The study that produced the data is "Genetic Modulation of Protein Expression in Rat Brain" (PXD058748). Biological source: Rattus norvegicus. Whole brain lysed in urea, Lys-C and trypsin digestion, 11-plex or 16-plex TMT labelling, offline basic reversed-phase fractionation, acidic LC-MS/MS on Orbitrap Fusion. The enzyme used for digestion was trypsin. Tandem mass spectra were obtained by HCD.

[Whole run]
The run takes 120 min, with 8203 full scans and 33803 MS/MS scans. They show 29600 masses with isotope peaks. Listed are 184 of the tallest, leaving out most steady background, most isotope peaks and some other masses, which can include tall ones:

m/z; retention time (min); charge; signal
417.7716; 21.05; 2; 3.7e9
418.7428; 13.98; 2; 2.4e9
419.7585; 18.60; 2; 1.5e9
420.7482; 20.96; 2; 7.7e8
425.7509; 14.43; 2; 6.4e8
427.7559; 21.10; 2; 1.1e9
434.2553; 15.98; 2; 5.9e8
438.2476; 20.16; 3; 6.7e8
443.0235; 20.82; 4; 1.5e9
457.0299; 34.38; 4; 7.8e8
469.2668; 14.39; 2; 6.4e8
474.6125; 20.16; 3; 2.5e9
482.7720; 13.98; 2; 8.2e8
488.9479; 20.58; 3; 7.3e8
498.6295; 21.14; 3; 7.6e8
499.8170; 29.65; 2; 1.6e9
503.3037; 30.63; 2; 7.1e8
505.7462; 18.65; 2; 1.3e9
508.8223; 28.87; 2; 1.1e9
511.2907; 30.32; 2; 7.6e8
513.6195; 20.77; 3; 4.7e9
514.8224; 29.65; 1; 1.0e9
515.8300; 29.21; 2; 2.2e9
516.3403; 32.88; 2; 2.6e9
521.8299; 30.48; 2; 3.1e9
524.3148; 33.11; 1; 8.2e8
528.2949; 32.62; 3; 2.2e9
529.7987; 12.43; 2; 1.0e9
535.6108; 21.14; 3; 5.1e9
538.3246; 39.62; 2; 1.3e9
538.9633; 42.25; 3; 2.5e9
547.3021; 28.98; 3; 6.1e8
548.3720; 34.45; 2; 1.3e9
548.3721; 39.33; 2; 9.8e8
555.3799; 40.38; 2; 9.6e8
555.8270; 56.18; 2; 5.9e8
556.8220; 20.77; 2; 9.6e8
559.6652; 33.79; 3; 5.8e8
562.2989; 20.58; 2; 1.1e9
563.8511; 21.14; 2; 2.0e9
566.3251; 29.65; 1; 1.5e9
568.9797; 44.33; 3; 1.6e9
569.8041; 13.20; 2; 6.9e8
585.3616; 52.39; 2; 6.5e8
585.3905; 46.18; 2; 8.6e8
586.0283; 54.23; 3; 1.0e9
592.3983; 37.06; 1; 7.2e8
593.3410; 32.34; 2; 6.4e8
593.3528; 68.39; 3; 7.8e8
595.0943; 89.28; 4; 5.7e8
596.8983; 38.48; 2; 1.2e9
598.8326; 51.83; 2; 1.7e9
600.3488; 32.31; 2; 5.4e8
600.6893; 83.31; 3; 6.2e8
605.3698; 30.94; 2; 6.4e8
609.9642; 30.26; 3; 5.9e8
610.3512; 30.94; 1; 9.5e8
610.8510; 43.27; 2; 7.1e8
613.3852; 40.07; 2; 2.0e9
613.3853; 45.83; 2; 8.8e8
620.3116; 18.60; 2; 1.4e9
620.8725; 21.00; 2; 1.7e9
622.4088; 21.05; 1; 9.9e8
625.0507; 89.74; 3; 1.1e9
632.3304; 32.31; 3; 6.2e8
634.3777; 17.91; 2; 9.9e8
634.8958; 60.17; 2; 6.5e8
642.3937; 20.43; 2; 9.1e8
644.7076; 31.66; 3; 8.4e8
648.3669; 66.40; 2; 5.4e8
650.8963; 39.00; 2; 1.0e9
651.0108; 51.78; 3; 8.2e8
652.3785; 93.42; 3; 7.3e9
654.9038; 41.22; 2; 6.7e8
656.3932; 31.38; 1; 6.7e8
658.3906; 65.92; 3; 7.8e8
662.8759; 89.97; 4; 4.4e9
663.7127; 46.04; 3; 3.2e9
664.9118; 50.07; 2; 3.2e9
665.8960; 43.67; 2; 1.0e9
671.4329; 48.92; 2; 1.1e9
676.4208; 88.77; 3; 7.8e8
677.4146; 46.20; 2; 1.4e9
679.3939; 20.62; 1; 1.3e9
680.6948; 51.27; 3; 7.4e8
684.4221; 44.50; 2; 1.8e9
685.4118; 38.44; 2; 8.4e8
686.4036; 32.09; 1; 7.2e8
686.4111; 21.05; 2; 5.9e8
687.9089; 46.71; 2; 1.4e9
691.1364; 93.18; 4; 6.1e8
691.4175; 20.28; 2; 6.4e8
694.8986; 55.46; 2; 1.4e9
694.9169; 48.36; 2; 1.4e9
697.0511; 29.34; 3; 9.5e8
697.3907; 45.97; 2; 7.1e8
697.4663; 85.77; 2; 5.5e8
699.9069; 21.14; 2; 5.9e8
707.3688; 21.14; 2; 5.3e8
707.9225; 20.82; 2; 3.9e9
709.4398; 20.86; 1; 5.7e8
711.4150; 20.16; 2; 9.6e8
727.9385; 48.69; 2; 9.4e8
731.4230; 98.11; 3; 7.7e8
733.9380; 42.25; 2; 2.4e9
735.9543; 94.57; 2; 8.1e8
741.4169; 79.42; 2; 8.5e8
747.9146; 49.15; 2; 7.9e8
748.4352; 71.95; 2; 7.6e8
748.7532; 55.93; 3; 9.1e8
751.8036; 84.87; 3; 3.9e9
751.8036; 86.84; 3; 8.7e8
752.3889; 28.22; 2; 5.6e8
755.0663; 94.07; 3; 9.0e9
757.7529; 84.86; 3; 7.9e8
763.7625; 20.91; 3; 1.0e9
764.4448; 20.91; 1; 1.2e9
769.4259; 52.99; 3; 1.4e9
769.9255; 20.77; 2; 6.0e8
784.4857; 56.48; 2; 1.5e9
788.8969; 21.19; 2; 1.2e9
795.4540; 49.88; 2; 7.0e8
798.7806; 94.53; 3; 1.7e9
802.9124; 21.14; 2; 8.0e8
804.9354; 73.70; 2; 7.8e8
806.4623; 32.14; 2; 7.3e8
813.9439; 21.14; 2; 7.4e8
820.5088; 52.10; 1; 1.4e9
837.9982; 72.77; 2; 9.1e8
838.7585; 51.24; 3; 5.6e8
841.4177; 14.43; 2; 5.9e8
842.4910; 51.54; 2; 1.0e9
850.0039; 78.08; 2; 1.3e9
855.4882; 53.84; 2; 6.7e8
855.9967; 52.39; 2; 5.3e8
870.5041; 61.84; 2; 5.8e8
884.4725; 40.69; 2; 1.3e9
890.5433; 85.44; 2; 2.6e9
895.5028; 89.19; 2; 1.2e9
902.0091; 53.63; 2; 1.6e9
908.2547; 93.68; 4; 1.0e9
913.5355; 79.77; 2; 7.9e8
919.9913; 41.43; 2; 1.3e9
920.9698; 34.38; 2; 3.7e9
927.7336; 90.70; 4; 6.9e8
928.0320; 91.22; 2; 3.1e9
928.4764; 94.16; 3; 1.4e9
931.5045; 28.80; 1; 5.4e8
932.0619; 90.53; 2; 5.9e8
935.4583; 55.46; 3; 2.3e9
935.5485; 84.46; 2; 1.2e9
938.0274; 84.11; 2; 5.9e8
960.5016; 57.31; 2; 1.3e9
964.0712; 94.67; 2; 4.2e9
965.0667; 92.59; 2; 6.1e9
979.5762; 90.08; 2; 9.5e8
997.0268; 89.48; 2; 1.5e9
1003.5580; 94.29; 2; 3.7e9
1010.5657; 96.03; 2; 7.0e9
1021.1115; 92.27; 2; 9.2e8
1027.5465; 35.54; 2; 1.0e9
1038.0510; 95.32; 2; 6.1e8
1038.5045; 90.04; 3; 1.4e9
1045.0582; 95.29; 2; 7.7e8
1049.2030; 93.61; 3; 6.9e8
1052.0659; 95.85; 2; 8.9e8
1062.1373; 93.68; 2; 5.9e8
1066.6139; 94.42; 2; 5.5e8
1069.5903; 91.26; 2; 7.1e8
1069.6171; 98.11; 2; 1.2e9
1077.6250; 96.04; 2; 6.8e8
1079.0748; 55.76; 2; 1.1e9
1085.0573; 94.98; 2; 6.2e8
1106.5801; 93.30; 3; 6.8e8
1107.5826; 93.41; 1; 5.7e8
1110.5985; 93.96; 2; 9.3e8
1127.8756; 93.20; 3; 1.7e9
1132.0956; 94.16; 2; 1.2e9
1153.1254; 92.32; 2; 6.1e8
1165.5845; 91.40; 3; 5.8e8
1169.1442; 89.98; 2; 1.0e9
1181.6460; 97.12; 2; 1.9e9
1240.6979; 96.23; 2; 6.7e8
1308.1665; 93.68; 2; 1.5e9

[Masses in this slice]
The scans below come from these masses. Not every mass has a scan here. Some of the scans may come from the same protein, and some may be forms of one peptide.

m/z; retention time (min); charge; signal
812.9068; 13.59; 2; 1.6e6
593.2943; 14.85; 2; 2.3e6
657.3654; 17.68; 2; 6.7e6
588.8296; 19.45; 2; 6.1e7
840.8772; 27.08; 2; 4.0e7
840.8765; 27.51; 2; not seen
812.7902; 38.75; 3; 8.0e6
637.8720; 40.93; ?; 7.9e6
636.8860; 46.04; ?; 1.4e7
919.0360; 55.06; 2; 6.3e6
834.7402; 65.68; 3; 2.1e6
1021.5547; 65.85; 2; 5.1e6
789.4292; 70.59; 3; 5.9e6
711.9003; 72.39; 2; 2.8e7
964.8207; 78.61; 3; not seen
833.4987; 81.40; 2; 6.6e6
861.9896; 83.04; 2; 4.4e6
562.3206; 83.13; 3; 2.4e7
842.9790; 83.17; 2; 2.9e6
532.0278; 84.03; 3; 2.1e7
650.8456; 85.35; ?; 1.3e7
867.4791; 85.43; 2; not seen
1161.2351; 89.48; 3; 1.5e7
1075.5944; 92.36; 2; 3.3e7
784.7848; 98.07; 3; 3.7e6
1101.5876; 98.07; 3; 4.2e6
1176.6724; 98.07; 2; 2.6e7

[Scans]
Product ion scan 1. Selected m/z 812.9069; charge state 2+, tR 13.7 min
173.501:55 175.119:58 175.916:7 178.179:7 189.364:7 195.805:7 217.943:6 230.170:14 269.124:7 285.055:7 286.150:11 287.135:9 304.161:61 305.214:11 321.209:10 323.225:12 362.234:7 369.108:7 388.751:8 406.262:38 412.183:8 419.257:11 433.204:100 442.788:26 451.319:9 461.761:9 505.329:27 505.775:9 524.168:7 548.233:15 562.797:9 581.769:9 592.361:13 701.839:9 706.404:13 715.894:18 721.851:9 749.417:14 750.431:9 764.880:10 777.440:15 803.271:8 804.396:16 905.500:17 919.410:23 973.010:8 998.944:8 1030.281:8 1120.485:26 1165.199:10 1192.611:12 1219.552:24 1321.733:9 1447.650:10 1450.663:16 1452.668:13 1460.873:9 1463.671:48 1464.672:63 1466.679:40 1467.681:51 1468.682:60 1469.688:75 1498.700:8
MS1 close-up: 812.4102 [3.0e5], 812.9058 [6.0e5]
Ion assignments:
m/z 175.12: y1
m/z 304.16: y2
m/z 433.20: y3
m/z 548.23: y4
m/z 919.41: y8
m/z 1120.49: y10
m/z 1219.55: y11
m/z 406.26: b1
m/z 505.33: b2
m/z 592.36: b3
m/z 706.40: b4
m/z 777.44: b5
m/z 905.50: b6
m/z 1192.61: b9
m/z 286.15: y2-H2O
m/z 287.14: y2-NH3
m/z 804.40: prec-NH3^2+
m/z 305.21: whole tag
Best match: [TMTpro]-TVSNAQTADEER, high
From: Melanin-concentrating hormone receptor 1 (Mchr1, P97639)

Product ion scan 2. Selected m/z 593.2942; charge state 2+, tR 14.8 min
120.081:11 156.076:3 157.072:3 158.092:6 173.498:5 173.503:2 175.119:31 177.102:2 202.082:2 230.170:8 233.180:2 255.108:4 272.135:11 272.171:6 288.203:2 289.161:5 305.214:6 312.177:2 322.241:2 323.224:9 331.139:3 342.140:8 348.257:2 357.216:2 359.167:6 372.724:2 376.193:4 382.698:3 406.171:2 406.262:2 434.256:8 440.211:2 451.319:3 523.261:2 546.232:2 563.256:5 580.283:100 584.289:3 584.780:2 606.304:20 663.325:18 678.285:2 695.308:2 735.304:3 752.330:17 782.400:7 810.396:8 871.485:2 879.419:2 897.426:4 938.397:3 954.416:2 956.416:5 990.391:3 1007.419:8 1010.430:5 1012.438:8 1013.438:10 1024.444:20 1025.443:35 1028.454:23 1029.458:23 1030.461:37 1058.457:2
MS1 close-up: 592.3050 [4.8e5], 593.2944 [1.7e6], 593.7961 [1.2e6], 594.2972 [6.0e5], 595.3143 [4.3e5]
Ion assignments:
m/z 175.12: y1
m/z 289.16: y2
m/z 376.19: y3
m/z 523.26: y4
m/z 580.28: y5
m/z 695.31: y6
m/z 752.33: y7
m/z 434.26: b1
m/z 606.30: b3
m/z 663.33: b4
m/z 810.40: b5
m/z 897.43: b6
m/z 158.09: y1-NH3
m/z 272.14: y2-NH3
m/z 359.17: y3-NH3
m/z 563.26: y5-NH3
m/z 678.29: y6-NH3
m/z 735.30: y7-NH3
m/z 879.42: b6-H2O
m/z 406.26: a1
m/z 782.40: a5
m/z 584.29: prec-H2O^2+
m/z 584.78: prec-NH3^2+
m/z 202.08: int SN
m/z 406.17: int GFSN
m/z 120.08: F immonium
m/z 305.21: whole tag
Best match: [TMTpro]-EGDGFSNR, high
From: CUB and sushi domain-containing protein 3 (Csmd3, A0A8I6A4X5)

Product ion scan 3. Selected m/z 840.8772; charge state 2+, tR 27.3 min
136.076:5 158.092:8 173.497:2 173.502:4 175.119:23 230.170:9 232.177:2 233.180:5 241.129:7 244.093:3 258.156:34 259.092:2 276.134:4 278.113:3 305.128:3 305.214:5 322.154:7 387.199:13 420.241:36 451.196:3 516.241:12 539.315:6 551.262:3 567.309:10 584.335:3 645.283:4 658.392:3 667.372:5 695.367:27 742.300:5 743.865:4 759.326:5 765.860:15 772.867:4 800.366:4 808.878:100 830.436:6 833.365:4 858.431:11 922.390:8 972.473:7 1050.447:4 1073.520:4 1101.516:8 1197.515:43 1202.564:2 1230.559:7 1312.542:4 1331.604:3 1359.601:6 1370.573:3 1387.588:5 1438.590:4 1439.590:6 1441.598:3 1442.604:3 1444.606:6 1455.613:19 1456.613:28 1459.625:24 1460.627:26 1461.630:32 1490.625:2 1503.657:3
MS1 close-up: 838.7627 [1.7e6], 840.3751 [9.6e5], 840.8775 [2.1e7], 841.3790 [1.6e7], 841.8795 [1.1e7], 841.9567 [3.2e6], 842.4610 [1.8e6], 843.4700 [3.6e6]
Ion assignments:
m/z 175.12: y1
m/z 322.15: y2
m/z 451.20: y3
m/z 420.24: b1
m/z 567.31: b2
m/z 695.37: b3
m/z 858.43: b4
m/z 972.47: b5
m/z 1101.52: b6
m/z 1230.56: b7
m/z 1359.60: b8
m/z 158.09: y1-NH3
m/z 258.16: y2-CH4SO
m/z 305.13: y2-NH3
m/z 387.20: y3-CH4SO
m/z 516.24: y4-CH4SO
m/z 645.28: y5-CH4SO
m/z 759.33: y6-CH4SO
m/z 922.39: y7-CH4SO
m/z 1050.45: y8-CH4SO
m/z 1197.52: y9-CH4SO
m/z 539.32: a2
m/z 667.37: a3
m/z 830.44: a4
m/z 1073.52: a6
m/z 1202.56: a7
m/z 1331.60: a8
m/z 808.88: prec-CH4SO^2+
m/z 136.08: Y immonium
m/z 305.21: whole tag
Best match: [TMTpro]-DFQYNEEEM[Oxidation]R, high
From: V-type proton ATPase subunit C 1 (Atp6v1c1, Q5FVI6)

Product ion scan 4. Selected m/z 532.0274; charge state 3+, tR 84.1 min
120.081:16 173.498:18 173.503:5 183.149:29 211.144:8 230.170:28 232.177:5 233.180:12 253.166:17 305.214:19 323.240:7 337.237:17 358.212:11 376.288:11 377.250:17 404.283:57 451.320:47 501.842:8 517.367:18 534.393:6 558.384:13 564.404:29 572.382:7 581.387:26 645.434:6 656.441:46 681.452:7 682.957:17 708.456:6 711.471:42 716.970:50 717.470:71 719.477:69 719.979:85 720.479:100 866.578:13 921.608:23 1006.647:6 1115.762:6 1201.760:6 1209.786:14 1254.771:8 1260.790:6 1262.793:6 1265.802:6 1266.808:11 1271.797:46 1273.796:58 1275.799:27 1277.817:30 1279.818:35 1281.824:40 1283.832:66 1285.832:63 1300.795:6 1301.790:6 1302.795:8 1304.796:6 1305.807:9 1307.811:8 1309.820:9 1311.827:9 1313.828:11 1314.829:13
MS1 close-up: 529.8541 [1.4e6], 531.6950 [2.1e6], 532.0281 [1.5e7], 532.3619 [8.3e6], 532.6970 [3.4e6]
Ion assignments:
m/z 451.32: y1
m/z 564.40: y2
m/z 711.47: y3
m/z 921.61: y5
m/z 404.28: b1
m/z 517.37: b2
m/z 337.24: b3^2+
m/z 572.38: b7^2+
m/z 656.44: b3-NH3
m/z 377.25: b4-NH3^2+
m/z 866.58: b5-NH3
m/z 376.29: a1
m/z 358.21: int PLF
m/z 120.08: F immonium
m/z 305.21: whole tag
Best match: [TMTpro]-VIRPLFLK[TMTpro], medium or [TMTpro]-VIRPIFLK[TMTpro], very low
From: Receptor expression-enhancing protein 6 (Reep6, Q5XI60) (or a close relative)

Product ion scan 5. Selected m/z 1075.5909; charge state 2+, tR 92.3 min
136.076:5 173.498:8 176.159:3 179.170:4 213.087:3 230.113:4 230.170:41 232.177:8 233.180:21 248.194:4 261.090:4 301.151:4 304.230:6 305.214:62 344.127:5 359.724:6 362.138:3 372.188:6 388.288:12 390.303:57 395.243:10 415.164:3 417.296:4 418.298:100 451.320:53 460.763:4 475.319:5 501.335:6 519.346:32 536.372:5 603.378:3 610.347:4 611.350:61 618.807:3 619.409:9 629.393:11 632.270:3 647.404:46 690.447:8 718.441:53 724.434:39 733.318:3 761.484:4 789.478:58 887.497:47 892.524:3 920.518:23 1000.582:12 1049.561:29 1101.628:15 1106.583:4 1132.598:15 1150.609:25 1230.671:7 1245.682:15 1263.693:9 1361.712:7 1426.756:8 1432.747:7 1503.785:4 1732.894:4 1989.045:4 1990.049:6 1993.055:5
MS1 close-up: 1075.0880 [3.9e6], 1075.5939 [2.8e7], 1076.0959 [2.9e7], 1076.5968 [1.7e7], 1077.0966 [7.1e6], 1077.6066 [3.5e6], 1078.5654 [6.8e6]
Ion assignments:
m/z 451.32: y1
m/z 611.35: y2
m/z 724.43: y3
m/z 887.50: y4
m/z 1000.58: y5
m/z 1101.63: y6
m/z 1230.67: y7
m/z 1361.71: y8
m/z 1432.75: y9
m/z 1503.79: y10
m/z 1732.89: y12
m/z 418.30: b1
m/z 519.35: b2
m/z 647.40: b3
m/z 718.44: b4
m/z 789.48: b5
m/z 920.52: b6
m/z 1049.56: b7
m/z 1150.61: b8
m/z 1263.69: b9
m/z 1426.76: b10
m/z 501.34: b2-H2O
m/z 629.39: b3-H2O
m/z 1132.60: b8-H2O
m/z 1245.68: b9-H2O
m/z 390.30: a1
m/z 619.41: a3
m/z 690.45: a4
m/z 761.48: a5
m/z 892.52: a6
m/z 230.11: int TQ
m/z 261.09: int ME
m/z 301.15: int TQA
m/z 344.13: int MET-H2O
m/z 362.14: int MET
m/z 372.19: int TQAA
m/z 136.08: Y immonium
m/z 305.21: whole tag
Best match: [TMTpro]-ITQAAMETIYLC[Carbamidomethyl]K[TMTpro], high
From: Protein RUFY3 (Rufy3, Q5FVJ0)

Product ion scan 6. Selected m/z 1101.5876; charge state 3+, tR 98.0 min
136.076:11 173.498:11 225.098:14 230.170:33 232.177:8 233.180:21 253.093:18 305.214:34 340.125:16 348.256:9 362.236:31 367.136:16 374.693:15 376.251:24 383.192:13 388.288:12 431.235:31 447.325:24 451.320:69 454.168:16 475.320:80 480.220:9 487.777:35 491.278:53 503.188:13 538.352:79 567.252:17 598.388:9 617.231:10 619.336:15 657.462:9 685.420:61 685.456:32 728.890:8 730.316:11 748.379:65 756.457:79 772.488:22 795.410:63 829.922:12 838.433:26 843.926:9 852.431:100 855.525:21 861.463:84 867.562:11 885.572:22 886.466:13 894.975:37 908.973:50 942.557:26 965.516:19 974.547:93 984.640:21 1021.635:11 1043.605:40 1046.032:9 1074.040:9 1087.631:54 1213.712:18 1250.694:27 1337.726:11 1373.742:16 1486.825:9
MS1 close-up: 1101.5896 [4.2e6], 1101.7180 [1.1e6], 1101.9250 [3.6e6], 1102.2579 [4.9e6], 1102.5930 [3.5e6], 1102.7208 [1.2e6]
Ion assignments:
m/z 451.32: y1
m/z 538.35: y2
m/z 685.42: y3
m/z 756.46: y4
m/z 855.53: y5
m/z 942.56: y6
m/z 1043.61: y7
m/z 1213.71: y9
m/z 1373.74: y10
m/z 1486.83: y11
m/z 376.25: b1
m/z 491.28: b2
m/z 619.34: b3
m/z 748.38: b4
m/z 861.46: b5
m/z 974.55: b6
m/z 1087.63: b7
m/z 1250.69: b8
m/z 1337.73: b9
m/z 795.41: b11^2+
m/z 852.43: b12^2+
m/z 908.97: b13^2+
m/z 965.52: b14^2+
m/z 1074.04: b16^2+
m/z 728.89: b10-H2O^2+
m/z 843.93: b12-NH3^2+
m/z 348.26: a1
m/z 225.10: int SH
m/z 253.09: int HD
m/z 340.13: int SHD
m/z 367.14: int HDN
m/z 454.17: int SHDN
m/z 480.22: int HDNI
m/z 503.19: int YSHD
m/z 136.08: Y immonium
m/z 305.21: whole tag
Best match: [TMTpro]-ADQELLLYSHDNIIC[Carbamidomethyl]GITSVAFSK[TMTpro], high
From: Guanine nucleotide-binding protein subunit beta-4 (Gnb4, O35353)

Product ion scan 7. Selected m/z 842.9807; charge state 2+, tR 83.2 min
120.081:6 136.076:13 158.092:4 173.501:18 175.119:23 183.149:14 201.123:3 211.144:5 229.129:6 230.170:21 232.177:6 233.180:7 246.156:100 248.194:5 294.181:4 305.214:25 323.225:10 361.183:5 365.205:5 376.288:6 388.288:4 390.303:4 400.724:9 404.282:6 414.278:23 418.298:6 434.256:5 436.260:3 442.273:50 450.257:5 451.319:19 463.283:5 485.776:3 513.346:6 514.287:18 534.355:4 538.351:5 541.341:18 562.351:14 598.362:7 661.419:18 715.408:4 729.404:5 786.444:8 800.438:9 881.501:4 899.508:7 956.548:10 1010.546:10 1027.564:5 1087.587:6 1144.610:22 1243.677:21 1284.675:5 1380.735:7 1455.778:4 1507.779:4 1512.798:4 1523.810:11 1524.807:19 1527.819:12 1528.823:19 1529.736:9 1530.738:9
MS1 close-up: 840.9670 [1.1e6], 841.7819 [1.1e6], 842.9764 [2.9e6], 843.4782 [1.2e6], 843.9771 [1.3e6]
Ion assignments:
m/z 175.12: y1
m/z 246.16: y2
m/z 361.18: y3
m/z 715.41: y7
m/z 786.44: y8
m/z 956.55: y10
m/z 1087.59: y11
m/z 1144.61: y12
m/z 1243.68: y13
m/z 442.27: b1
m/z 541.34: b2
m/z 598.36: b3
m/z 729.40: b4
m/z 800.44: b5
m/z 899.51: b6
m/z 485.78: b7^2+
m/z 1027.56: b8
m/z 514.29: b8^2+
m/z 158.09: y1-NH3
m/z 229.13: y2-NH3
m/z 434.26: y9-H2O^2+
m/z 881.50: b6-H2O
m/z 414.28: a1
m/z 513.35: a2
m/z 305.21: whole tag
Best match: [TMTpro]-HVGMAVAGLLADAR, high
From: Proteasome subunit alpha type-3 (Psma3, P18422)

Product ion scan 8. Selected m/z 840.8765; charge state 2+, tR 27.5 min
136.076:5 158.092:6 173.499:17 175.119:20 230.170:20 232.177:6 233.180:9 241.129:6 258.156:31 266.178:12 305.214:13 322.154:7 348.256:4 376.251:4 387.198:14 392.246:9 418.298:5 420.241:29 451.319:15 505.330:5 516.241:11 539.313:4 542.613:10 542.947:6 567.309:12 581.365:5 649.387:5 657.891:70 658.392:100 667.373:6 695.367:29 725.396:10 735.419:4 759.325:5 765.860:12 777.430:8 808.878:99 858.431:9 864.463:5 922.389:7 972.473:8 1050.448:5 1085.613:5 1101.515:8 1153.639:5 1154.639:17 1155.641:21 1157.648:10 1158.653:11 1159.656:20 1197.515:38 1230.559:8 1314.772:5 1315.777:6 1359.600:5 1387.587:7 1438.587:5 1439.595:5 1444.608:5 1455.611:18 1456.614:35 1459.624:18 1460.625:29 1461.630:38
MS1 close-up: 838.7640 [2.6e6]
The same precursor as scan 3 and at about the same time. Recurring here: that scan's b3, b4, b5, b6, b7, b8, y1 and y2.
Ion assignments:
m/z 175.12: y1
m/z 322.15: y2
m/z 420.24: b1
m/z 567.31: b2
m/z 695.37: b3
m/z 858.43: b4
m/z 972.47: b5
m/z 1101.52: b6
m/z 1230.56: b7
m/z 1359.60: b8
m/z 158.09: y1-NH3
m/z 258.16: y2-CH4SO
m/z 387.20: y3-CH4SO
m/z 516.24: y4-CH4SO
m/z 759.33: y6-CH4SO
m/z 922.39: y7-CH4SO
m/z 1050.45: y8-CH4SO
m/z 1197.52: y9-CH4SO
m/z 392.25: a1
m/z 539.31: a2
m/z 667.37: a3
m/z 808.88: prec-CH4SO^2+
m/z 136.08: Y immonium
m/z 305.21: whole tag
Best match: [TMTpro]-DFQYNEEEM[Oxidation]R, high
From: V-type proton ATPase subunit C 1 (Atp6v1c1, Q5FVI6)

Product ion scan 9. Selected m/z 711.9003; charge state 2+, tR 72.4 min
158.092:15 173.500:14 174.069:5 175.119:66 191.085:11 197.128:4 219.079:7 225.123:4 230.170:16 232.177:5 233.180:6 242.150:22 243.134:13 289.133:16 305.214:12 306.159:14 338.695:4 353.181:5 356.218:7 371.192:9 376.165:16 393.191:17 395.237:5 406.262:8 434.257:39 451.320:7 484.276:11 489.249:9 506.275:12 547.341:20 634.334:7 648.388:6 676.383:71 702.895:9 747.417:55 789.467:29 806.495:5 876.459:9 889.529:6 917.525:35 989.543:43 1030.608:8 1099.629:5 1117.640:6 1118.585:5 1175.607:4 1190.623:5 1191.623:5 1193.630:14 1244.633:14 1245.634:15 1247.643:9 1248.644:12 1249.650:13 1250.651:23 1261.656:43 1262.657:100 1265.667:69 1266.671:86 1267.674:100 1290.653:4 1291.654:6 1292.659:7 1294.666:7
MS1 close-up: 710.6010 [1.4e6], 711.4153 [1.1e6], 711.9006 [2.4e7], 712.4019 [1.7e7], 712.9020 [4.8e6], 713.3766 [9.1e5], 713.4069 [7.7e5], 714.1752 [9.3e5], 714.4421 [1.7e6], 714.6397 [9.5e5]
Ion assignments:
m/z 175.12: y1
m/z 306.16: y2
m/z 393.19: y3
m/z 506.28: y4
m/z 634.33: y5
m/z 747.42: y6
m/z 876.46: y7
m/z 989.54: y8
m/z 434.26: b1
m/z 547.34: b2
m/z 676.38: b3
m/z 789.47: b4
m/z 917.53: b5
m/z 1030.61: b6
m/z 1117.64: b7
m/z 158.09: y1-NH3
m/z 289.13: y2-NH3
m/z 376.17: y3-NH3
m/z 489.25: y4-NH3
m/z 1099.63: b7-H2O
m/z 406.26: a1
m/z 648.39: a3
m/z 889.53: a5
m/z 702.90: prec-H2O^2+
m/z 191.09: int SM-CO
m/z 219.08: int SM
m/z 225.12: int LE-H2O
m/z 242.15: int LQ
m/z 243.13: int LE
m/z 353.18: int ELQ-H2O
m/z 356.22: int LEL
m/z 371.19: int ELQ
m/z 484.28: int LELQ
m/z 305.21: whole tag
Best match: [TMTpro]-ELELQISMR, high
From: Protein RUFY3 (Rufy3, Q5FVJ0)

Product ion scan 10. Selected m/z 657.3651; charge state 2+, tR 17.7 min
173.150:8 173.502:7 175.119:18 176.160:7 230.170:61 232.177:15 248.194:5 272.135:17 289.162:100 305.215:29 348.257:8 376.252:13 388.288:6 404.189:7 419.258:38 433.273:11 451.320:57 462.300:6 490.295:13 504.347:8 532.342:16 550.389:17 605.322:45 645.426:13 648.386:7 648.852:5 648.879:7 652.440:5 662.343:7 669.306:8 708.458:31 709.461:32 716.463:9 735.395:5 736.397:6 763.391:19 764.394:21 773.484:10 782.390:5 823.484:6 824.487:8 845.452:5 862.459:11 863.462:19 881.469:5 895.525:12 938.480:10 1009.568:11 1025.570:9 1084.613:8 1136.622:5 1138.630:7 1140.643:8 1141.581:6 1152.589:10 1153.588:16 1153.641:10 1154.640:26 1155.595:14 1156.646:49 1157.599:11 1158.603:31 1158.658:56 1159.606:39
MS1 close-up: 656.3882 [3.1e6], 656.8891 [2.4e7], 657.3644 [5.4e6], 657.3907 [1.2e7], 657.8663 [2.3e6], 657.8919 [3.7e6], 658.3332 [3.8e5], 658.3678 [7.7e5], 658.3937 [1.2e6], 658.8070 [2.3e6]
Ion assignments:
m/z 175.12: y1
m/z 289.16: y2
m/z 404.19: y3
m/z 669.31: y6
m/z 782.39: y7
m/z 938.48: y9
m/z 376.25: b1
m/z 433.27: b2
m/z 532.34: b3
m/z 645.43: b4
m/z 716.46: b5
m/z 773.48: b6
m/z 1025.57: b8
m/z 272.14: y2-NH3
m/z 348.26: a1
m/z 504.35: a3
m/z 648.85: prec-NH3^2+
m/z 305.22: whole tag
Best match: [TMTpro]-AGVLAGHDNR, high
From: Guanine nucleotide-binding protein subunit beta-4 (Gnb4, O35353) (or a close relative)
Probably mixed in: [TMTpro]-NADGTVK[TMTpro], charge 2, m/z 656.89; its peaks: y1 451.32, b2 490.30, y2 550.39, b3 605.32, b4 662.34, y4 708.46, b5 763.39, y5 823.48, b6 862.46

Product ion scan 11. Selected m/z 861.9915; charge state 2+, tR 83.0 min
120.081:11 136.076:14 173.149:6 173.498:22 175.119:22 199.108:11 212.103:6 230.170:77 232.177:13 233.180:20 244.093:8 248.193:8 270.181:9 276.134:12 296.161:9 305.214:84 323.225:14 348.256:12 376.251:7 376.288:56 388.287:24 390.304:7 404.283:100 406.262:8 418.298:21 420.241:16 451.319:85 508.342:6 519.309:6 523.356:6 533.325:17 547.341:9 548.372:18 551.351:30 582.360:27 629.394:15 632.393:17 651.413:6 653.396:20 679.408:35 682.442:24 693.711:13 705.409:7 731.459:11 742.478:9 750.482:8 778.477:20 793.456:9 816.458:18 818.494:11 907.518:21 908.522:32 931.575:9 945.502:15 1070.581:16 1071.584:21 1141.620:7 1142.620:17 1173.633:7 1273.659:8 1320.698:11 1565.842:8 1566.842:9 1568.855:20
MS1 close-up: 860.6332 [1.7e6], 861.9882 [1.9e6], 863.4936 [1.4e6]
Ion assignments:
m/z 451.32: y1
m/z 582.36: y2
m/z 653.40: y3
m/z 816.46: y4
m/z 945.50: y5
m/z 404.28: b1
m/z 551.35: b2
m/z 679.41: b3
m/z 778.48: b4
m/z 907.52: b5
m/z 1070.58: b6
m/z 1141.62: b7
m/z 376.29: a1
m/z 523.36: a2
m/z 651.41: a3
m/z 750.48: a4
m/z 120.08: F immonium
m/z 136.08: Y immonium
m/z 305.21: whole tag
m/z 1071.58: b6 iso1
Best match: [TMTpro]-VFQVEYAMK[TMTpro], high
From: Proteasome subunit alpha type-3 (Psma3, P18422)

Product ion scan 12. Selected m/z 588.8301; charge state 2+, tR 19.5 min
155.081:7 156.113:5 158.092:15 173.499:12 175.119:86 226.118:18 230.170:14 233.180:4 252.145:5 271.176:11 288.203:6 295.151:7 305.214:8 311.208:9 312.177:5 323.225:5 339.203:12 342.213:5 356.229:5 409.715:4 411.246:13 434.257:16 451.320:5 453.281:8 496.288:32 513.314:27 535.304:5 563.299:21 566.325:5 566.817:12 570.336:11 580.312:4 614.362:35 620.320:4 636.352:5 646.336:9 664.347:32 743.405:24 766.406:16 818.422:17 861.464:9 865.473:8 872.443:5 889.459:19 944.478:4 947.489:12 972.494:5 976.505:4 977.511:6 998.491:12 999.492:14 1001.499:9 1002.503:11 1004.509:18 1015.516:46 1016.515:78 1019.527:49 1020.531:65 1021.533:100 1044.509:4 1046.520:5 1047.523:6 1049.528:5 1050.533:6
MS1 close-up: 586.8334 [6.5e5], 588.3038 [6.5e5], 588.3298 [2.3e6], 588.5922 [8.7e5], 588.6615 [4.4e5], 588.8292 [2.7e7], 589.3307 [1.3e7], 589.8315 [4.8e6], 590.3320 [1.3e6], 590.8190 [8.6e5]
Ion assignments:
m/z 175.12: y1
m/z 288.20: y2
m/z 513.31: y5
m/z 614.36: y6
m/z 743.41: y7
m/z 434.26: b1
m/z 563.30: b2
m/z 664.35: b3
m/z 818.42: b5
m/z 889.46: b6
m/z 158.09: y1-NH3
m/z 271.18: y2-NH3
m/z 342.21: y3-NH3
m/z 496.29: y5-NH3
m/z 646.34: b3-H2O
m/z 535.30: a2
m/z 636.35: a3
m/z 861.46: a6
m/z 580.31: prec-NH3^2+
m/z 226.12: int PGA
m/z 339.20: int PGAL
m/z 305.21: whole tag
Best match: [TMTpro]-EETPGALR, high
From: Rab3 GTPase-activating protein non-catalytic subunit (Rab3gap2, Q5U1Z0)

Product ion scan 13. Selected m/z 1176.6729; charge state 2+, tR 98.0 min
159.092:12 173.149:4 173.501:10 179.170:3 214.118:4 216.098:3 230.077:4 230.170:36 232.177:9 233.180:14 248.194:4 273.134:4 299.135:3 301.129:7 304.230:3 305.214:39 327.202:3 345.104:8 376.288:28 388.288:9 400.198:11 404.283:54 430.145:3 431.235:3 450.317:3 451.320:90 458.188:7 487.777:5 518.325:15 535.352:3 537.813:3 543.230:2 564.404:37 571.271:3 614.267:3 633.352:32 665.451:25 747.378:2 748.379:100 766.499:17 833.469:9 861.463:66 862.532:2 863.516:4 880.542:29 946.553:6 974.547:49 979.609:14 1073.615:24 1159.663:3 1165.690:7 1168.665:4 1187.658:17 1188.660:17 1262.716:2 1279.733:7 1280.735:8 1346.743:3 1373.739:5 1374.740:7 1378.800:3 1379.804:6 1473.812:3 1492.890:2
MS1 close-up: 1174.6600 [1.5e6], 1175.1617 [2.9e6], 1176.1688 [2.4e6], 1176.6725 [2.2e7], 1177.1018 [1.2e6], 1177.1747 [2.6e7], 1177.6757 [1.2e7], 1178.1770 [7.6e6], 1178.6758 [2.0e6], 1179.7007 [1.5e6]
Ion assignments:
m/z 451.32: y1
m/z 564.40: y2
m/z 665.45: y3
m/z 766.50: y4
m/z 880.54: y5
m/z 979.61: y6
m/z 1165.69: y7
m/z 1279.73: y8
m/z 1378.80: y9
m/z 404.28: b1
m/z 518.33: b2
m/z 633.35: b3
m/z 748.38: b4
m/z 861.46: b5
m/z 974.55: b6
m/z 1073.62: b7
m/z 1187.66: b8
m/z 1373.74: b9
m/z 862.53: y5-H2O
m/z 863.52: y5-NH3
m/z 1262.72: y8-NH3
m/z 376.29: a1
m/z 833.47: a5
m/z 946.55: a6
m/z 1159.66: a8
m/z 214.12: int VN
m/z 216.10: int NT
m/z 230.08: int ND
m/z 273.13: int NW-CO
m/z 301.13: int NW
m/z 327.20: int IVN
m/z 345.10: int NDD
m/z 400.20: int VNW
m/z 458.19: int NDDI
m/z 159.09: W immonium
m/z 305.21: whole tag
m/z 1188.66: b8 iso1
m/z 1280.74: y8 iso1
m/z 1374.74: b9 iso1
Best match: [TMTpro]-VNDDIIVNWVNTTLK[TMTpro], high
From: a variant or close relative of Plastin-3 (Pls3, Q63598)

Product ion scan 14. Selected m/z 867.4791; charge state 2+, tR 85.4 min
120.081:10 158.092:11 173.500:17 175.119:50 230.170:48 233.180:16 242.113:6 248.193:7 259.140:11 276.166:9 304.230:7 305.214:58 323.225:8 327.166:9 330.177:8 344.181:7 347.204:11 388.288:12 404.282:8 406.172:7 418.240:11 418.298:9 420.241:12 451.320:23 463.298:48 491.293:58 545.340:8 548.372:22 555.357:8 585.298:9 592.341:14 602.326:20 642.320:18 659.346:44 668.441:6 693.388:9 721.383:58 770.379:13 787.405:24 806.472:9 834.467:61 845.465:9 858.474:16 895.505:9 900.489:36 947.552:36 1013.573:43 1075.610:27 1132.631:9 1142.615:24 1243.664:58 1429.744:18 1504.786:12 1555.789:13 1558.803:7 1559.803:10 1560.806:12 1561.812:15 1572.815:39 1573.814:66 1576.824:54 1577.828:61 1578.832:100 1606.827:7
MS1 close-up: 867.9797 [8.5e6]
Ion assignments:
m/z 175.12: y1
m/z 276.17: y2
m/z 347.20: y3
m/z 418.24: y4
m/z 602.33: y6
m/z 659.35: y7
m/z 330.18: y7^2+
m/z 787.41: y8
m/z 900.49: y9
m/z 1013.57: y10
m/z 1142.62: y11
m/z 1243.66: y12
m/z 491.29: b1
m/z 592.34: b2
m/z 721.38: b3
m/z 834.47: b4
m/z 947.55: b5
m/z 1075.61: b6
m/z 1132.63: b7
m/z 158.09: y1-NH3
m/z 259.14: y2-NH3
m/z 585.30: y6-NH3
m/z 642.32: y7-NH3
m/z 770.38: y8-NH3
m/z 463.30: a1
m/z 693.39: a3
m/z 806.47: a4
m/z 858.47: prec-H2O^2+
m/z 242.11: int GPS
m/z 327.17: int PSAA
m/z 344.18: int TEL
m/z 305.21: whole tag
Best match: [TMTpro]-WTELLQGPSAATR, high
From: Syntaxin-6 (Stx6, Q63635)

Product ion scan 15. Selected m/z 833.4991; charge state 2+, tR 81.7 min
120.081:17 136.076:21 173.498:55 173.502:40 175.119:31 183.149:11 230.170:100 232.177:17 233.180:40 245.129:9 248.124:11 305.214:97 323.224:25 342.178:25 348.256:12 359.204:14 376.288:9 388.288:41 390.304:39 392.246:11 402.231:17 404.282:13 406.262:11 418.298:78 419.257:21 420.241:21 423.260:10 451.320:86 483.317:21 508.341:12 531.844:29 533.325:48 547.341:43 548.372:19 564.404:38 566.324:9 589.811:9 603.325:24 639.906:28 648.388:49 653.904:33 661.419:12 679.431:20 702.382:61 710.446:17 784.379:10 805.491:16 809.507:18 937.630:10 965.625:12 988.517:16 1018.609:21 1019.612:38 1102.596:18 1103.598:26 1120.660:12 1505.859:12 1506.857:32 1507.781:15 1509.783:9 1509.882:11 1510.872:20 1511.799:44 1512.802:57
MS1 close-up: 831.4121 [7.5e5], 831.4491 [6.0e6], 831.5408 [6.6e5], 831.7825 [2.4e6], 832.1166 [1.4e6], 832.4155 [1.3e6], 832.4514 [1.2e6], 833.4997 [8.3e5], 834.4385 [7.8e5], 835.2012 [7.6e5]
Ion assignments:
m/z 451.32: y1
m/z 564.40: y2
m/z 679.43: y3
m/z 1018.61: y6
m/z 418.30: b1
m/z 547.34: b2
m/z 648.39: b3
m/z 1102.60: b7
m/z 661.42: y3-H2O
m/z 390.30: a1
m/z 305.21: whole tag
Best match: [TMTpro]-LETPLEDIK[TMTpro], high
From: Interferon gamma inducible protein, isoform CRA_a (Ifi47, A6HDU9)

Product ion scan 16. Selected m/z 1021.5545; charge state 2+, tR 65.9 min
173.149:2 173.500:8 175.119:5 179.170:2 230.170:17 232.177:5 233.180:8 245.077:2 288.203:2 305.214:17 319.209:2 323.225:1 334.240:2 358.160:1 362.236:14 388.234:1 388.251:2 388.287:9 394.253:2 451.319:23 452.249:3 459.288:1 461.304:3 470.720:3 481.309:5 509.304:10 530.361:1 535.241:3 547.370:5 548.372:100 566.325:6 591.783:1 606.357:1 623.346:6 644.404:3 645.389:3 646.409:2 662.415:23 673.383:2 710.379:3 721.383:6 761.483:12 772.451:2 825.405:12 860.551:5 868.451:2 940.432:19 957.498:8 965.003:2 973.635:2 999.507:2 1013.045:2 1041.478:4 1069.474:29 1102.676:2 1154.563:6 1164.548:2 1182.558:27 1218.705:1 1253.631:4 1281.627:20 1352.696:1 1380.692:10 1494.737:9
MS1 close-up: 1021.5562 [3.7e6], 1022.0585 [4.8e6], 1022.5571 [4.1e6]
Ion assignments:
m/z 451.32: y1
m/z 548.37: y2
m/z 662.42: y3
m/z 761.48: y4
m/z 860.55: y5
m/z 973.64: y6
m/z 1102.68: y7
m/z 362.24: b1
m/z 509.30: b2
m/z 566.33: b3
m/z 623.35: b4
m/z 710.38: b5
m/z 825.41: b6
m/z 940.43: b7
m/z 1069.47: b8
m/z 1182.56: b9
m/z 1281.63: b10
m/z 1380.69: b11
m/z 1494.74: b12
m/z 530.36: y2-H2O
m/z 644.40: y3-H2O
m/z 645.39: y3-NH3
m/z 1164.55: b9-H2O
m/z 334.24: a1
m/z 481.31: a2
m/z 1041.48: a8
m/z 1154.56: a9
m/z 1253.63: a10
m/z 1352.70: a11
m/z 1013.05: prec-NH3^2+
m/z 245.08: int DE
m/z 358.16: int DEL
m/z 305.21: whole tag
Best match: [TMTpro]-GFGGSDDELVVNPK[TMTpro], high
From: GATOR1 complex protein DEPDC5 (Depdc5, A0A8I5YBC5)

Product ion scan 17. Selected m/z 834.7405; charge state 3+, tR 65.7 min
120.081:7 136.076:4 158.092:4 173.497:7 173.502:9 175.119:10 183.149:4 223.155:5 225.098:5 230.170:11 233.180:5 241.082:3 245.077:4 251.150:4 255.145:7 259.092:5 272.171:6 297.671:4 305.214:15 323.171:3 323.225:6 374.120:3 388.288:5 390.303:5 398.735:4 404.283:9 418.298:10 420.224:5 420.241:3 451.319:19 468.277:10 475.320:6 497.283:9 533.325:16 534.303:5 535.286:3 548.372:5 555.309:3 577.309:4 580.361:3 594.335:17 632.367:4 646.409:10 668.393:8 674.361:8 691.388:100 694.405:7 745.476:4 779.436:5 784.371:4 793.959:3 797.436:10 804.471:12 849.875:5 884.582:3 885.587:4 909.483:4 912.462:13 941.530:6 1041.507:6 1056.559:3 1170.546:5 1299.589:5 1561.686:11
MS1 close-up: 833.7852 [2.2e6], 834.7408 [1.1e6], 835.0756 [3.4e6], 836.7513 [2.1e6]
Ion assignments:
m/z 175.12: y1
m/z 272.17: y2
m/z 497.28: y4
m/z 594.34: y5
m/z 297.67: y5^2+
m/z 691.39: y6
m/z 804.47: y7
m/z 941.53: y8
m/z 1056.56: y9
m/z 468.28: b1
m/z 555.31: b2
m/z 668.39: b3
m/z 797.44: b4
m/z 912.46: b5
m/z 1041.51: b6
m/z 1170.55: b7
m/z 1299.59: b8
m/z 1561.69: b10
m/z 849.88: b11^2+
m/z 158.09: y1-NH3
m/z 255.15: y2-NH3
m/z 577.31: y5-NH3
m/z 674.36: y6-NH3
m/z 223.16: int HL-CO
m/z 241.08: int EE-H2O
m/z 245.08: int ED
m/z 251.15: int HL
m/z 259.09: int EE
m/z 323.17: int PPQ
m/z 374.12: int EDE
m/z 420.22: int PPPQ
m/z 120.08: F immonium
m/z 136.08: Y immonium
m/z 305.21: whole tag
Best match: [TMTpro]-YSLEDEEEFDHLPPPQPR, high
From: SLAIN motif family, member 1 (Slain1, A0A8I5ZRS3)

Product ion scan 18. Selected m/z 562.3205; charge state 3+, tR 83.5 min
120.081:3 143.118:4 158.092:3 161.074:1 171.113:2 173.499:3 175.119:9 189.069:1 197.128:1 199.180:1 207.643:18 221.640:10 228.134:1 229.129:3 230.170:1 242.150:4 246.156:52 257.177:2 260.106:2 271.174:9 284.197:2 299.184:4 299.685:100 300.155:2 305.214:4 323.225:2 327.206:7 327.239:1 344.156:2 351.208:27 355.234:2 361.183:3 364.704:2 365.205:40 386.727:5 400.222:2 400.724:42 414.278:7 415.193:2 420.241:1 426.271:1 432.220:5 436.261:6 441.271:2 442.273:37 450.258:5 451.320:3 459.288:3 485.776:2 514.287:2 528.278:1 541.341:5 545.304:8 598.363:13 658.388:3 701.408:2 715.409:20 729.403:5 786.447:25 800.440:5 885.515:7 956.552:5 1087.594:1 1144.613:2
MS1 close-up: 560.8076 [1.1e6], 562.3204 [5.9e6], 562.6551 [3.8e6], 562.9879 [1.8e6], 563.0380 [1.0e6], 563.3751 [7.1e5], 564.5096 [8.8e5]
Same neutral mass as scan 7, in a different charge state and at about the same time. Recurring here: that scan's y1, y2, y3, y7, y8, y10, y11 and y12.
Ion assignments:
m/z 175.12: y1
m/z 246.16: y2
m/z 361.18: y3
m/z 432.22: y4
m/z 545.30: y5
m/z 658.39: y6
m/z 715.41: y7
m/z 786.45: y8
m/z 885.52: y9
m/z 956.55: y10
m/z 1087.59: y11
m/z 1144.61: y12
m/z 442.27: b1
m/z 221.64: b1^2+
m/z 541.34: b2
m/z 271.17: b2^2+
m/z 598.36: b3
m/z 299.69: b3^2+
m/z 729.40: b4
m/z 365.21: b4^2+
m/z 800.44: b5
m/z 400.72: b5^2+
m/z 450.26: b6^2+
m/z 485.78: b7^2+
m/z 514.29: b8^2+
m/z 158.09: y1-NH3
m/z 229.13: y2-NH3
m/z 344.16: y3-NH3
m/z 415.19: y4-NH3
m/z 528.28: y5-NH3
m/z 414.28: a1
m/z 701.41: a4
m/z 143.12: int AV-CO
m/z 161.07: int GM-CO
m/z 171.11: int AV
m/z 189.07: int GM
m/z 228.13: int VAG
m/z 242.15: int AVA
m/z 260.11: int GMA
m/z 284.20: int GLL
m/z 300.16: int LAD
m/z 355.23: int AGLL
m/z 305.21: whole tag
Best match: [TMTpro]-HVGMAVAGLLADAR, high
From: Proteasome subunit alpha type-3 (Psma3, P18422)

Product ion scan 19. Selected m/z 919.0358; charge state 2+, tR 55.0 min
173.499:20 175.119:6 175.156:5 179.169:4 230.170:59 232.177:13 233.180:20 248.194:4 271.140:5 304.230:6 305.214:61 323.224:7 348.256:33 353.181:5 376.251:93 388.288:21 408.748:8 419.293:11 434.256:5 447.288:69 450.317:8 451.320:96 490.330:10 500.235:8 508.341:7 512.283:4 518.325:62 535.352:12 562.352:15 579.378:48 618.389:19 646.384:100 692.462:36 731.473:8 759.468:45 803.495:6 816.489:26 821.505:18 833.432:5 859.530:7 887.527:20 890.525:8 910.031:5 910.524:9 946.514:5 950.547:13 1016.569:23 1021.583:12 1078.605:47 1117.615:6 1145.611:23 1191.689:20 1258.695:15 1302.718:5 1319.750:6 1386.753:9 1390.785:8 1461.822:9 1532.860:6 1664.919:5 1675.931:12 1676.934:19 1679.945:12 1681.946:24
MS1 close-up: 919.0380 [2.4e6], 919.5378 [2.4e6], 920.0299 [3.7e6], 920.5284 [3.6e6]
Ion assignments:
m/z 451.32: y1
m/z 579.38: y2
m/z 692.46: y3
m/z 821.51: y4
m/z 950.55: y5
m/z 1021.58: y6
m/z 1078.61: y7
m/z 1191.69: y8
m/z 1319.75: y9
m/z 1390.79: y10
m/z 1461.82: y11
m/z 376.25: b1
m/z 447.29: b2
m/z 518.33: b3
m/z 646.38: b4
m/z 759.47: b5
m/z 816.49: b6
m/z 887.53: b7
m/z 1016.57: b8
m/z 1145.61: b9
m/z 1258.70: b10
m/z 1386.75: b11
m/z 562.35: y2-NH3
m/z 803.50: y4-H2O
m/z 1302.72: y9-NH3
m/z 348.26: a1
m/z 419.29: a2
m/z 490.33: a3
m/z 618.39: a4
m/z 731.47: a5
m/z 859.53: a7
m/z 1117.62: a9
m/z 910.03: prec-H2O^2+
m/z 910.52: prec-NH3^2+
m/z 271.14: int AAQ
m/z 500.24: int EELQ
m/z 305.21: whole tag
Best match: [TMTpro]-AAAQLGAEELQK[TMTpro], high
From: Golgin subfamily A member 2 (Golga2, Q62839)

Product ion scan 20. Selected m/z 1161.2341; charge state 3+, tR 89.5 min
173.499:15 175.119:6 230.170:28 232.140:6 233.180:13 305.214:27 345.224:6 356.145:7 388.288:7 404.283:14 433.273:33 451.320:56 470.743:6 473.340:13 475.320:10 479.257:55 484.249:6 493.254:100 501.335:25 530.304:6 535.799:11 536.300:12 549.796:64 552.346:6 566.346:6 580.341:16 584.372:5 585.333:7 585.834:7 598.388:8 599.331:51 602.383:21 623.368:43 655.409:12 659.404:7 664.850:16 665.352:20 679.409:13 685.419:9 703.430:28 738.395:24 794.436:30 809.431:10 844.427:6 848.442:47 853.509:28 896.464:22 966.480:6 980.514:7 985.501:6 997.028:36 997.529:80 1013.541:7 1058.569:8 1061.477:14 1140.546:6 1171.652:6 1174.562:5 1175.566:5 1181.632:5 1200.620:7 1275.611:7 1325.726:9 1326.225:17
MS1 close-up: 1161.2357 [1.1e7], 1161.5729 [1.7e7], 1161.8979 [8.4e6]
Ion assignments:
m/z 175.12: y1
m/z 232.14: y2
m/z 345.22: y3
m/z 530.30: y5
m/z 844.43: y8
m/z 1061.48: y10
m/z 1174.56: y11
m/z 1275.61: y12
m/z 404.28: b1
m/z 475.32: b2
m/z 848.44: b6
m/z 985.50: b7
m/z 493.25: b7^2+
m/z 549.80: b8^2+
m/z 599.33: b9^2+
m/z 664.85: b10^2+
m/z 484.25: b7-H2O^2+
m/z 305.21: whole tag
m/z 665.35: b10^2+ iso1
m/z 1175.57: y11 iso1
Best match: [TMTpro]-VASGNDHLVMLTTDGDLYTLGC[Carbamidomethyl]GEQGQLGR, high
From: Regulator of chromosome condensation 1 (Rcc1, A0A8I6AEW5)

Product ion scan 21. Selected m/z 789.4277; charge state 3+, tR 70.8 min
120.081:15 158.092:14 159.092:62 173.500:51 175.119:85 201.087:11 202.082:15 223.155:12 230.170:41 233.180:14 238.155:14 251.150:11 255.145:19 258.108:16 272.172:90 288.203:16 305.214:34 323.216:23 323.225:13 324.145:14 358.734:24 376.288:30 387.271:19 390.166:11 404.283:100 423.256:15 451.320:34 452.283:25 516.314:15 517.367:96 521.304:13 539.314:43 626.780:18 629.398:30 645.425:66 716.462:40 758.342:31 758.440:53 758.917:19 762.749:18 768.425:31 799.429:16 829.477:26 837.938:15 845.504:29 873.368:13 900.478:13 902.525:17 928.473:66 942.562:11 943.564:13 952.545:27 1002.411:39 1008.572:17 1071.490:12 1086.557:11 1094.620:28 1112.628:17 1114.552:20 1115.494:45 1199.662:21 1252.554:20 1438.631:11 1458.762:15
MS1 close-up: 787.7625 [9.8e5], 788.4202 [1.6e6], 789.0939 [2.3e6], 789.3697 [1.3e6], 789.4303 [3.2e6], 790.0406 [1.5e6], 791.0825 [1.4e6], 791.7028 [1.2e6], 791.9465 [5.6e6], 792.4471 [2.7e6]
Ion assignments:
m/z 175.12: y1
m/z 288.20: y2
m/z 387.27: y3
m/z 516.31: y4
m/z 629.40: y5
m/z 758.44: y6
m/z 829.48: y7
m/z 942.56: y8
m/z 404.28: b1
m/z 517.37: b2
m/z 645.43: b3
m/z 716.46: b4
m/z 845.50: b5
m/z 902.53: b6
m/z 158.09: y1-NH3
m/z 1112.63: y10-CH4SO
m/z 1199.66: y11-CH4SO
m/z 376.29: a1
m/z 258.11: int AEG
m/z 305.21: whole tag
m/z 943.56: y8 iso1
Best match: [TMTpro]-VIQAEGSNSSM[Oxidation]LAEIEVLR, fairly high
From: Leucine zipper protein 1 (Luzp1, Q9ESV1)
Probably mixed in: [TMTpro]-FSPYEWHLEDNNEEPR, charge 3, m/z 789.37; its peaks: y2 272.17, b2 539.31, y6 758.34, b4 799.43, y7 873.37, b5 928.47, y8 1002.41, b6 1114.55, y9 1115.49, y10 1252.55, y11 1438.63

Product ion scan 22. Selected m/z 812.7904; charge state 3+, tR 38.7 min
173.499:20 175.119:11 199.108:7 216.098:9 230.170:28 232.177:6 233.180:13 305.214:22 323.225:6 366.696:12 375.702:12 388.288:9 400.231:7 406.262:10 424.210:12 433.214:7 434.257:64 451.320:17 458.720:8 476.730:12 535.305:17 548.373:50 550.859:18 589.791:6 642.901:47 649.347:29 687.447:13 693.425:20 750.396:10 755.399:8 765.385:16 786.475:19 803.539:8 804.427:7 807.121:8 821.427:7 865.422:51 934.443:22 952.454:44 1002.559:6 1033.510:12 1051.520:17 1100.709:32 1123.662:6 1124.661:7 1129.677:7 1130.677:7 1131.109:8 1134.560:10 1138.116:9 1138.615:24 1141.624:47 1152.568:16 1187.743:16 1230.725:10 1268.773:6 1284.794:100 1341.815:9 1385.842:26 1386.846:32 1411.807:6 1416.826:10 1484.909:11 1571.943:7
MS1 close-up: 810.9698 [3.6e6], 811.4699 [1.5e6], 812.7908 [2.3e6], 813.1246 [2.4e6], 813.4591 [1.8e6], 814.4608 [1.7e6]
Ion assignments:
m/z 451.32: y1
m/z 548.37: y2
m/z 803.54: y4
m/z 1100.71: y7
m/z 550.86: y7^2+
m/z 1187.74: y8
m/z 1284.79: y9
m/z 642.90: y9^2+
m/z 1385.84: y10
m/z 693.43: y10^2+
m/z 1484.91: y11
m/z 1571.94: y12
m/z 786.48: y12^2+
m/z 434.26: b1
m/z 535.31: b2
m/z 649.35: b3
m/z 750.40: b4
m/z 865.42: b5
m/z 952.45: b6
m/z 1051.52: b7
m/z 1152.57: b8
m/z 687.45: y3-NH3
m/z 934.44: b6-H2O
m/z 1033.51: b7-H2O
m/z 1134.56: b8-H2O
m/z 406.26: a1
m/z 807.12: prec-NH3^3+
m/z 199.11: int TP
m/z 216.10: int TN
m/z 305.21: whole tag
m/z 1386.85: y10 iso1
Best match: [TMTpro]-ETNTDSVTPSPTVVRPK[TMTpro], high
From: WW and C2 domain containing 1 (Wwc1, A0ABK0L144)

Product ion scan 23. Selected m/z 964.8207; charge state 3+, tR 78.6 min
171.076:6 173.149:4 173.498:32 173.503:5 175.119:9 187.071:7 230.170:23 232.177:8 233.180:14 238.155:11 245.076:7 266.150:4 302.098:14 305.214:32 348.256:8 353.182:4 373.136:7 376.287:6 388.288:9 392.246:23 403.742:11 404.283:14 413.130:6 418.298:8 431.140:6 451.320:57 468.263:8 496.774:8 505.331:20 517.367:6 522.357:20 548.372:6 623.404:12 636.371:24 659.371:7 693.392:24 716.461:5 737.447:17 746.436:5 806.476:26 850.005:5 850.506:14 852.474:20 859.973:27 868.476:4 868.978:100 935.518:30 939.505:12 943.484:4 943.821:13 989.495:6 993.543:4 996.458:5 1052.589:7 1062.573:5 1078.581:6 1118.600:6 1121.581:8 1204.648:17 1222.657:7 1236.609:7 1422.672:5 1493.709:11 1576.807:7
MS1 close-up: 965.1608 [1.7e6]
Ion assignments:
m/z 451.32: y1
m/z 522.36: y2
m/z 623.40: y3
m/z 737.45: y4
m/z 852.47: y5
m/z 939.51: y6
m/z 1052.59: y7
m/z 392.25: b1
m/z 505.33: b2
m/z 636.37: b3
m/z 693.39: b4
m/z 806.48: b5
m/z 935.52: b6
m/z 1121.58: b8
m/z 1236.61: b9
m/z 1422.67: b11
m/z 1493.71: b12
m/z 1222.66: y9-CH4SO
m/z 943.48: prec-CH4SO^3+
m/z 302.10: int GED
m/z 373.14: int DEGA
m/z 431.14: int EGED
m/z 305.21: whole tag
m/z 943.82: prec-CH4SO^3+ iso1
Best match: [TMTpro]-SIMGLEGEDEGAISM[Oxidation]LSDNTAK[TMTpro], high
From: Sec1 family domain-containing protein 1 (Scfd1, Q62991)

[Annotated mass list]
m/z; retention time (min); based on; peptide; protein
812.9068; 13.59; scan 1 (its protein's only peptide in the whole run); [TMTpro]-TVSNAQTADEER; Mchr1 (rests on one peptide)
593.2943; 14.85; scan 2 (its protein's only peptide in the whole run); [TMTpro]-EGDGFSNR; Csmd3 (rests on one peptide)
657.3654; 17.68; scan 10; [TMTpro]-AGVLAGHDNR; Gnb4 (or a close relative)
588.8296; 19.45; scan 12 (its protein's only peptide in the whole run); [TMTpro]-EETPGALR; Rab3gap2 (rests on one peptide)
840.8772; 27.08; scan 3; [TMTpro]-DFQYNEEEM[Oxidation]R; Atp6v1c1
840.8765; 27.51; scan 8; [TMTpro]-DFQYNEEEM[Oxidation]R; Atp6v1c1
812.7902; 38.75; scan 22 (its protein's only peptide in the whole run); [TMTpro]-ETNTDSVTPSPTVVRPK[TMTpro]; Wwc1 (rests on one peptide)
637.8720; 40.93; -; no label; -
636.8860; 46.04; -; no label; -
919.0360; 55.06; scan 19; [TMTpro]-AAAQLGAEELQK[TMTpro]; Golga2
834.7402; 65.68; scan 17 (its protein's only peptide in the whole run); [TMTpro]-YSLEDEEEFDHLPPPQPR; Slain1 (rests on one peptide)
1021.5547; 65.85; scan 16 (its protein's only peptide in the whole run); [TMTpro]-GFGGSDDELVVNPK[TMTpro]; Depdc5 (rests on one peptide)
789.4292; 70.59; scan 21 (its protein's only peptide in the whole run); [TMTpro]-VIQAEGSNSSM[Oxidation]LAEIEVLR; Luzp1 (rests on one peptide)
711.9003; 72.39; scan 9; [TMTpro]-ELELQISMR; Rufy3
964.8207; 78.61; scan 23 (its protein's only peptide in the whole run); [TMTpro]-SIMGLEGEDEGAISM[Oxidation]LSDNTAK[TMTpro]; Scfd1 (rests on one peptide)
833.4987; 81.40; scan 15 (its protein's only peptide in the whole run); [TMTpro]-LETPLEDIK[TMTpro]; Ifi47 (rests on one peptide)
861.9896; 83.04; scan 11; [TMTpro]-VFQVEYAMK[TMTpro]; Psma3
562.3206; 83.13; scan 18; [TMTpro]-HVGMAVAGLLADAR; Psma3
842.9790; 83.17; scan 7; [TMTpro]-HVGMAVAGLLADAR; Psma3
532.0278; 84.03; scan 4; [TMTpro]-VIRPLFLK[TMTpro] (I or L uncertain); Reep6 (or a close relative)
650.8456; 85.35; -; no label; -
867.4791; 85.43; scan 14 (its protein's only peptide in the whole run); [TMTpro]-WTELLQGPSAATR; Stx6 (rests on one peptide)
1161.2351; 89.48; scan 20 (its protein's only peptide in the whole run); [TMTpro]-VASGNDHLVMLTTDGDLYTLGC[Carbamidomethyl]GEQGQLGR; Rcc1 (rests on one peptide)
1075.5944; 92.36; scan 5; [TMTpro]-ITQAAMETIYLC[Carbamidomethyl]K[TMTpro]; Rufy3
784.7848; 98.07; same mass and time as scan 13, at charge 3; [TMTpro]-VNDDIIVNWVNTTLK[TMTpro]; a variant or close relative of Pls3
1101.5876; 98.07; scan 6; [TMTpro]-ADQELLLYSHDNIIC[Carbamidomethyl]GITSVAFSK[TMTpro]; Gnb4
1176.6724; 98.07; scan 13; [TMTpro]-VNDDIIVNWVNTTLK[TMTpro]; a variant or close relative of Pls3

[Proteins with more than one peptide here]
- Scans 5 and 9: 2 peptides of Protein RUFY3 (Rufy3, Q5FVJ0). These scans cover residues 18-30 and 362-370 of its 469 residues.
- Scans 6 and 10: 2 peptides of Guanine nucleotide-binding protein subunit beta-4 (Gnb4, O35353). These scans cover residues 257-280 and 305-314 of its 340 residues. 1 of the peptides could also come from a close relative.
- Scans 7, 11 and 18: 2 peptides of Proteasome subunit alpha type-3 (Psma3, P18422). These scans cover residues 21-29 and 73-86 of its 255 residues.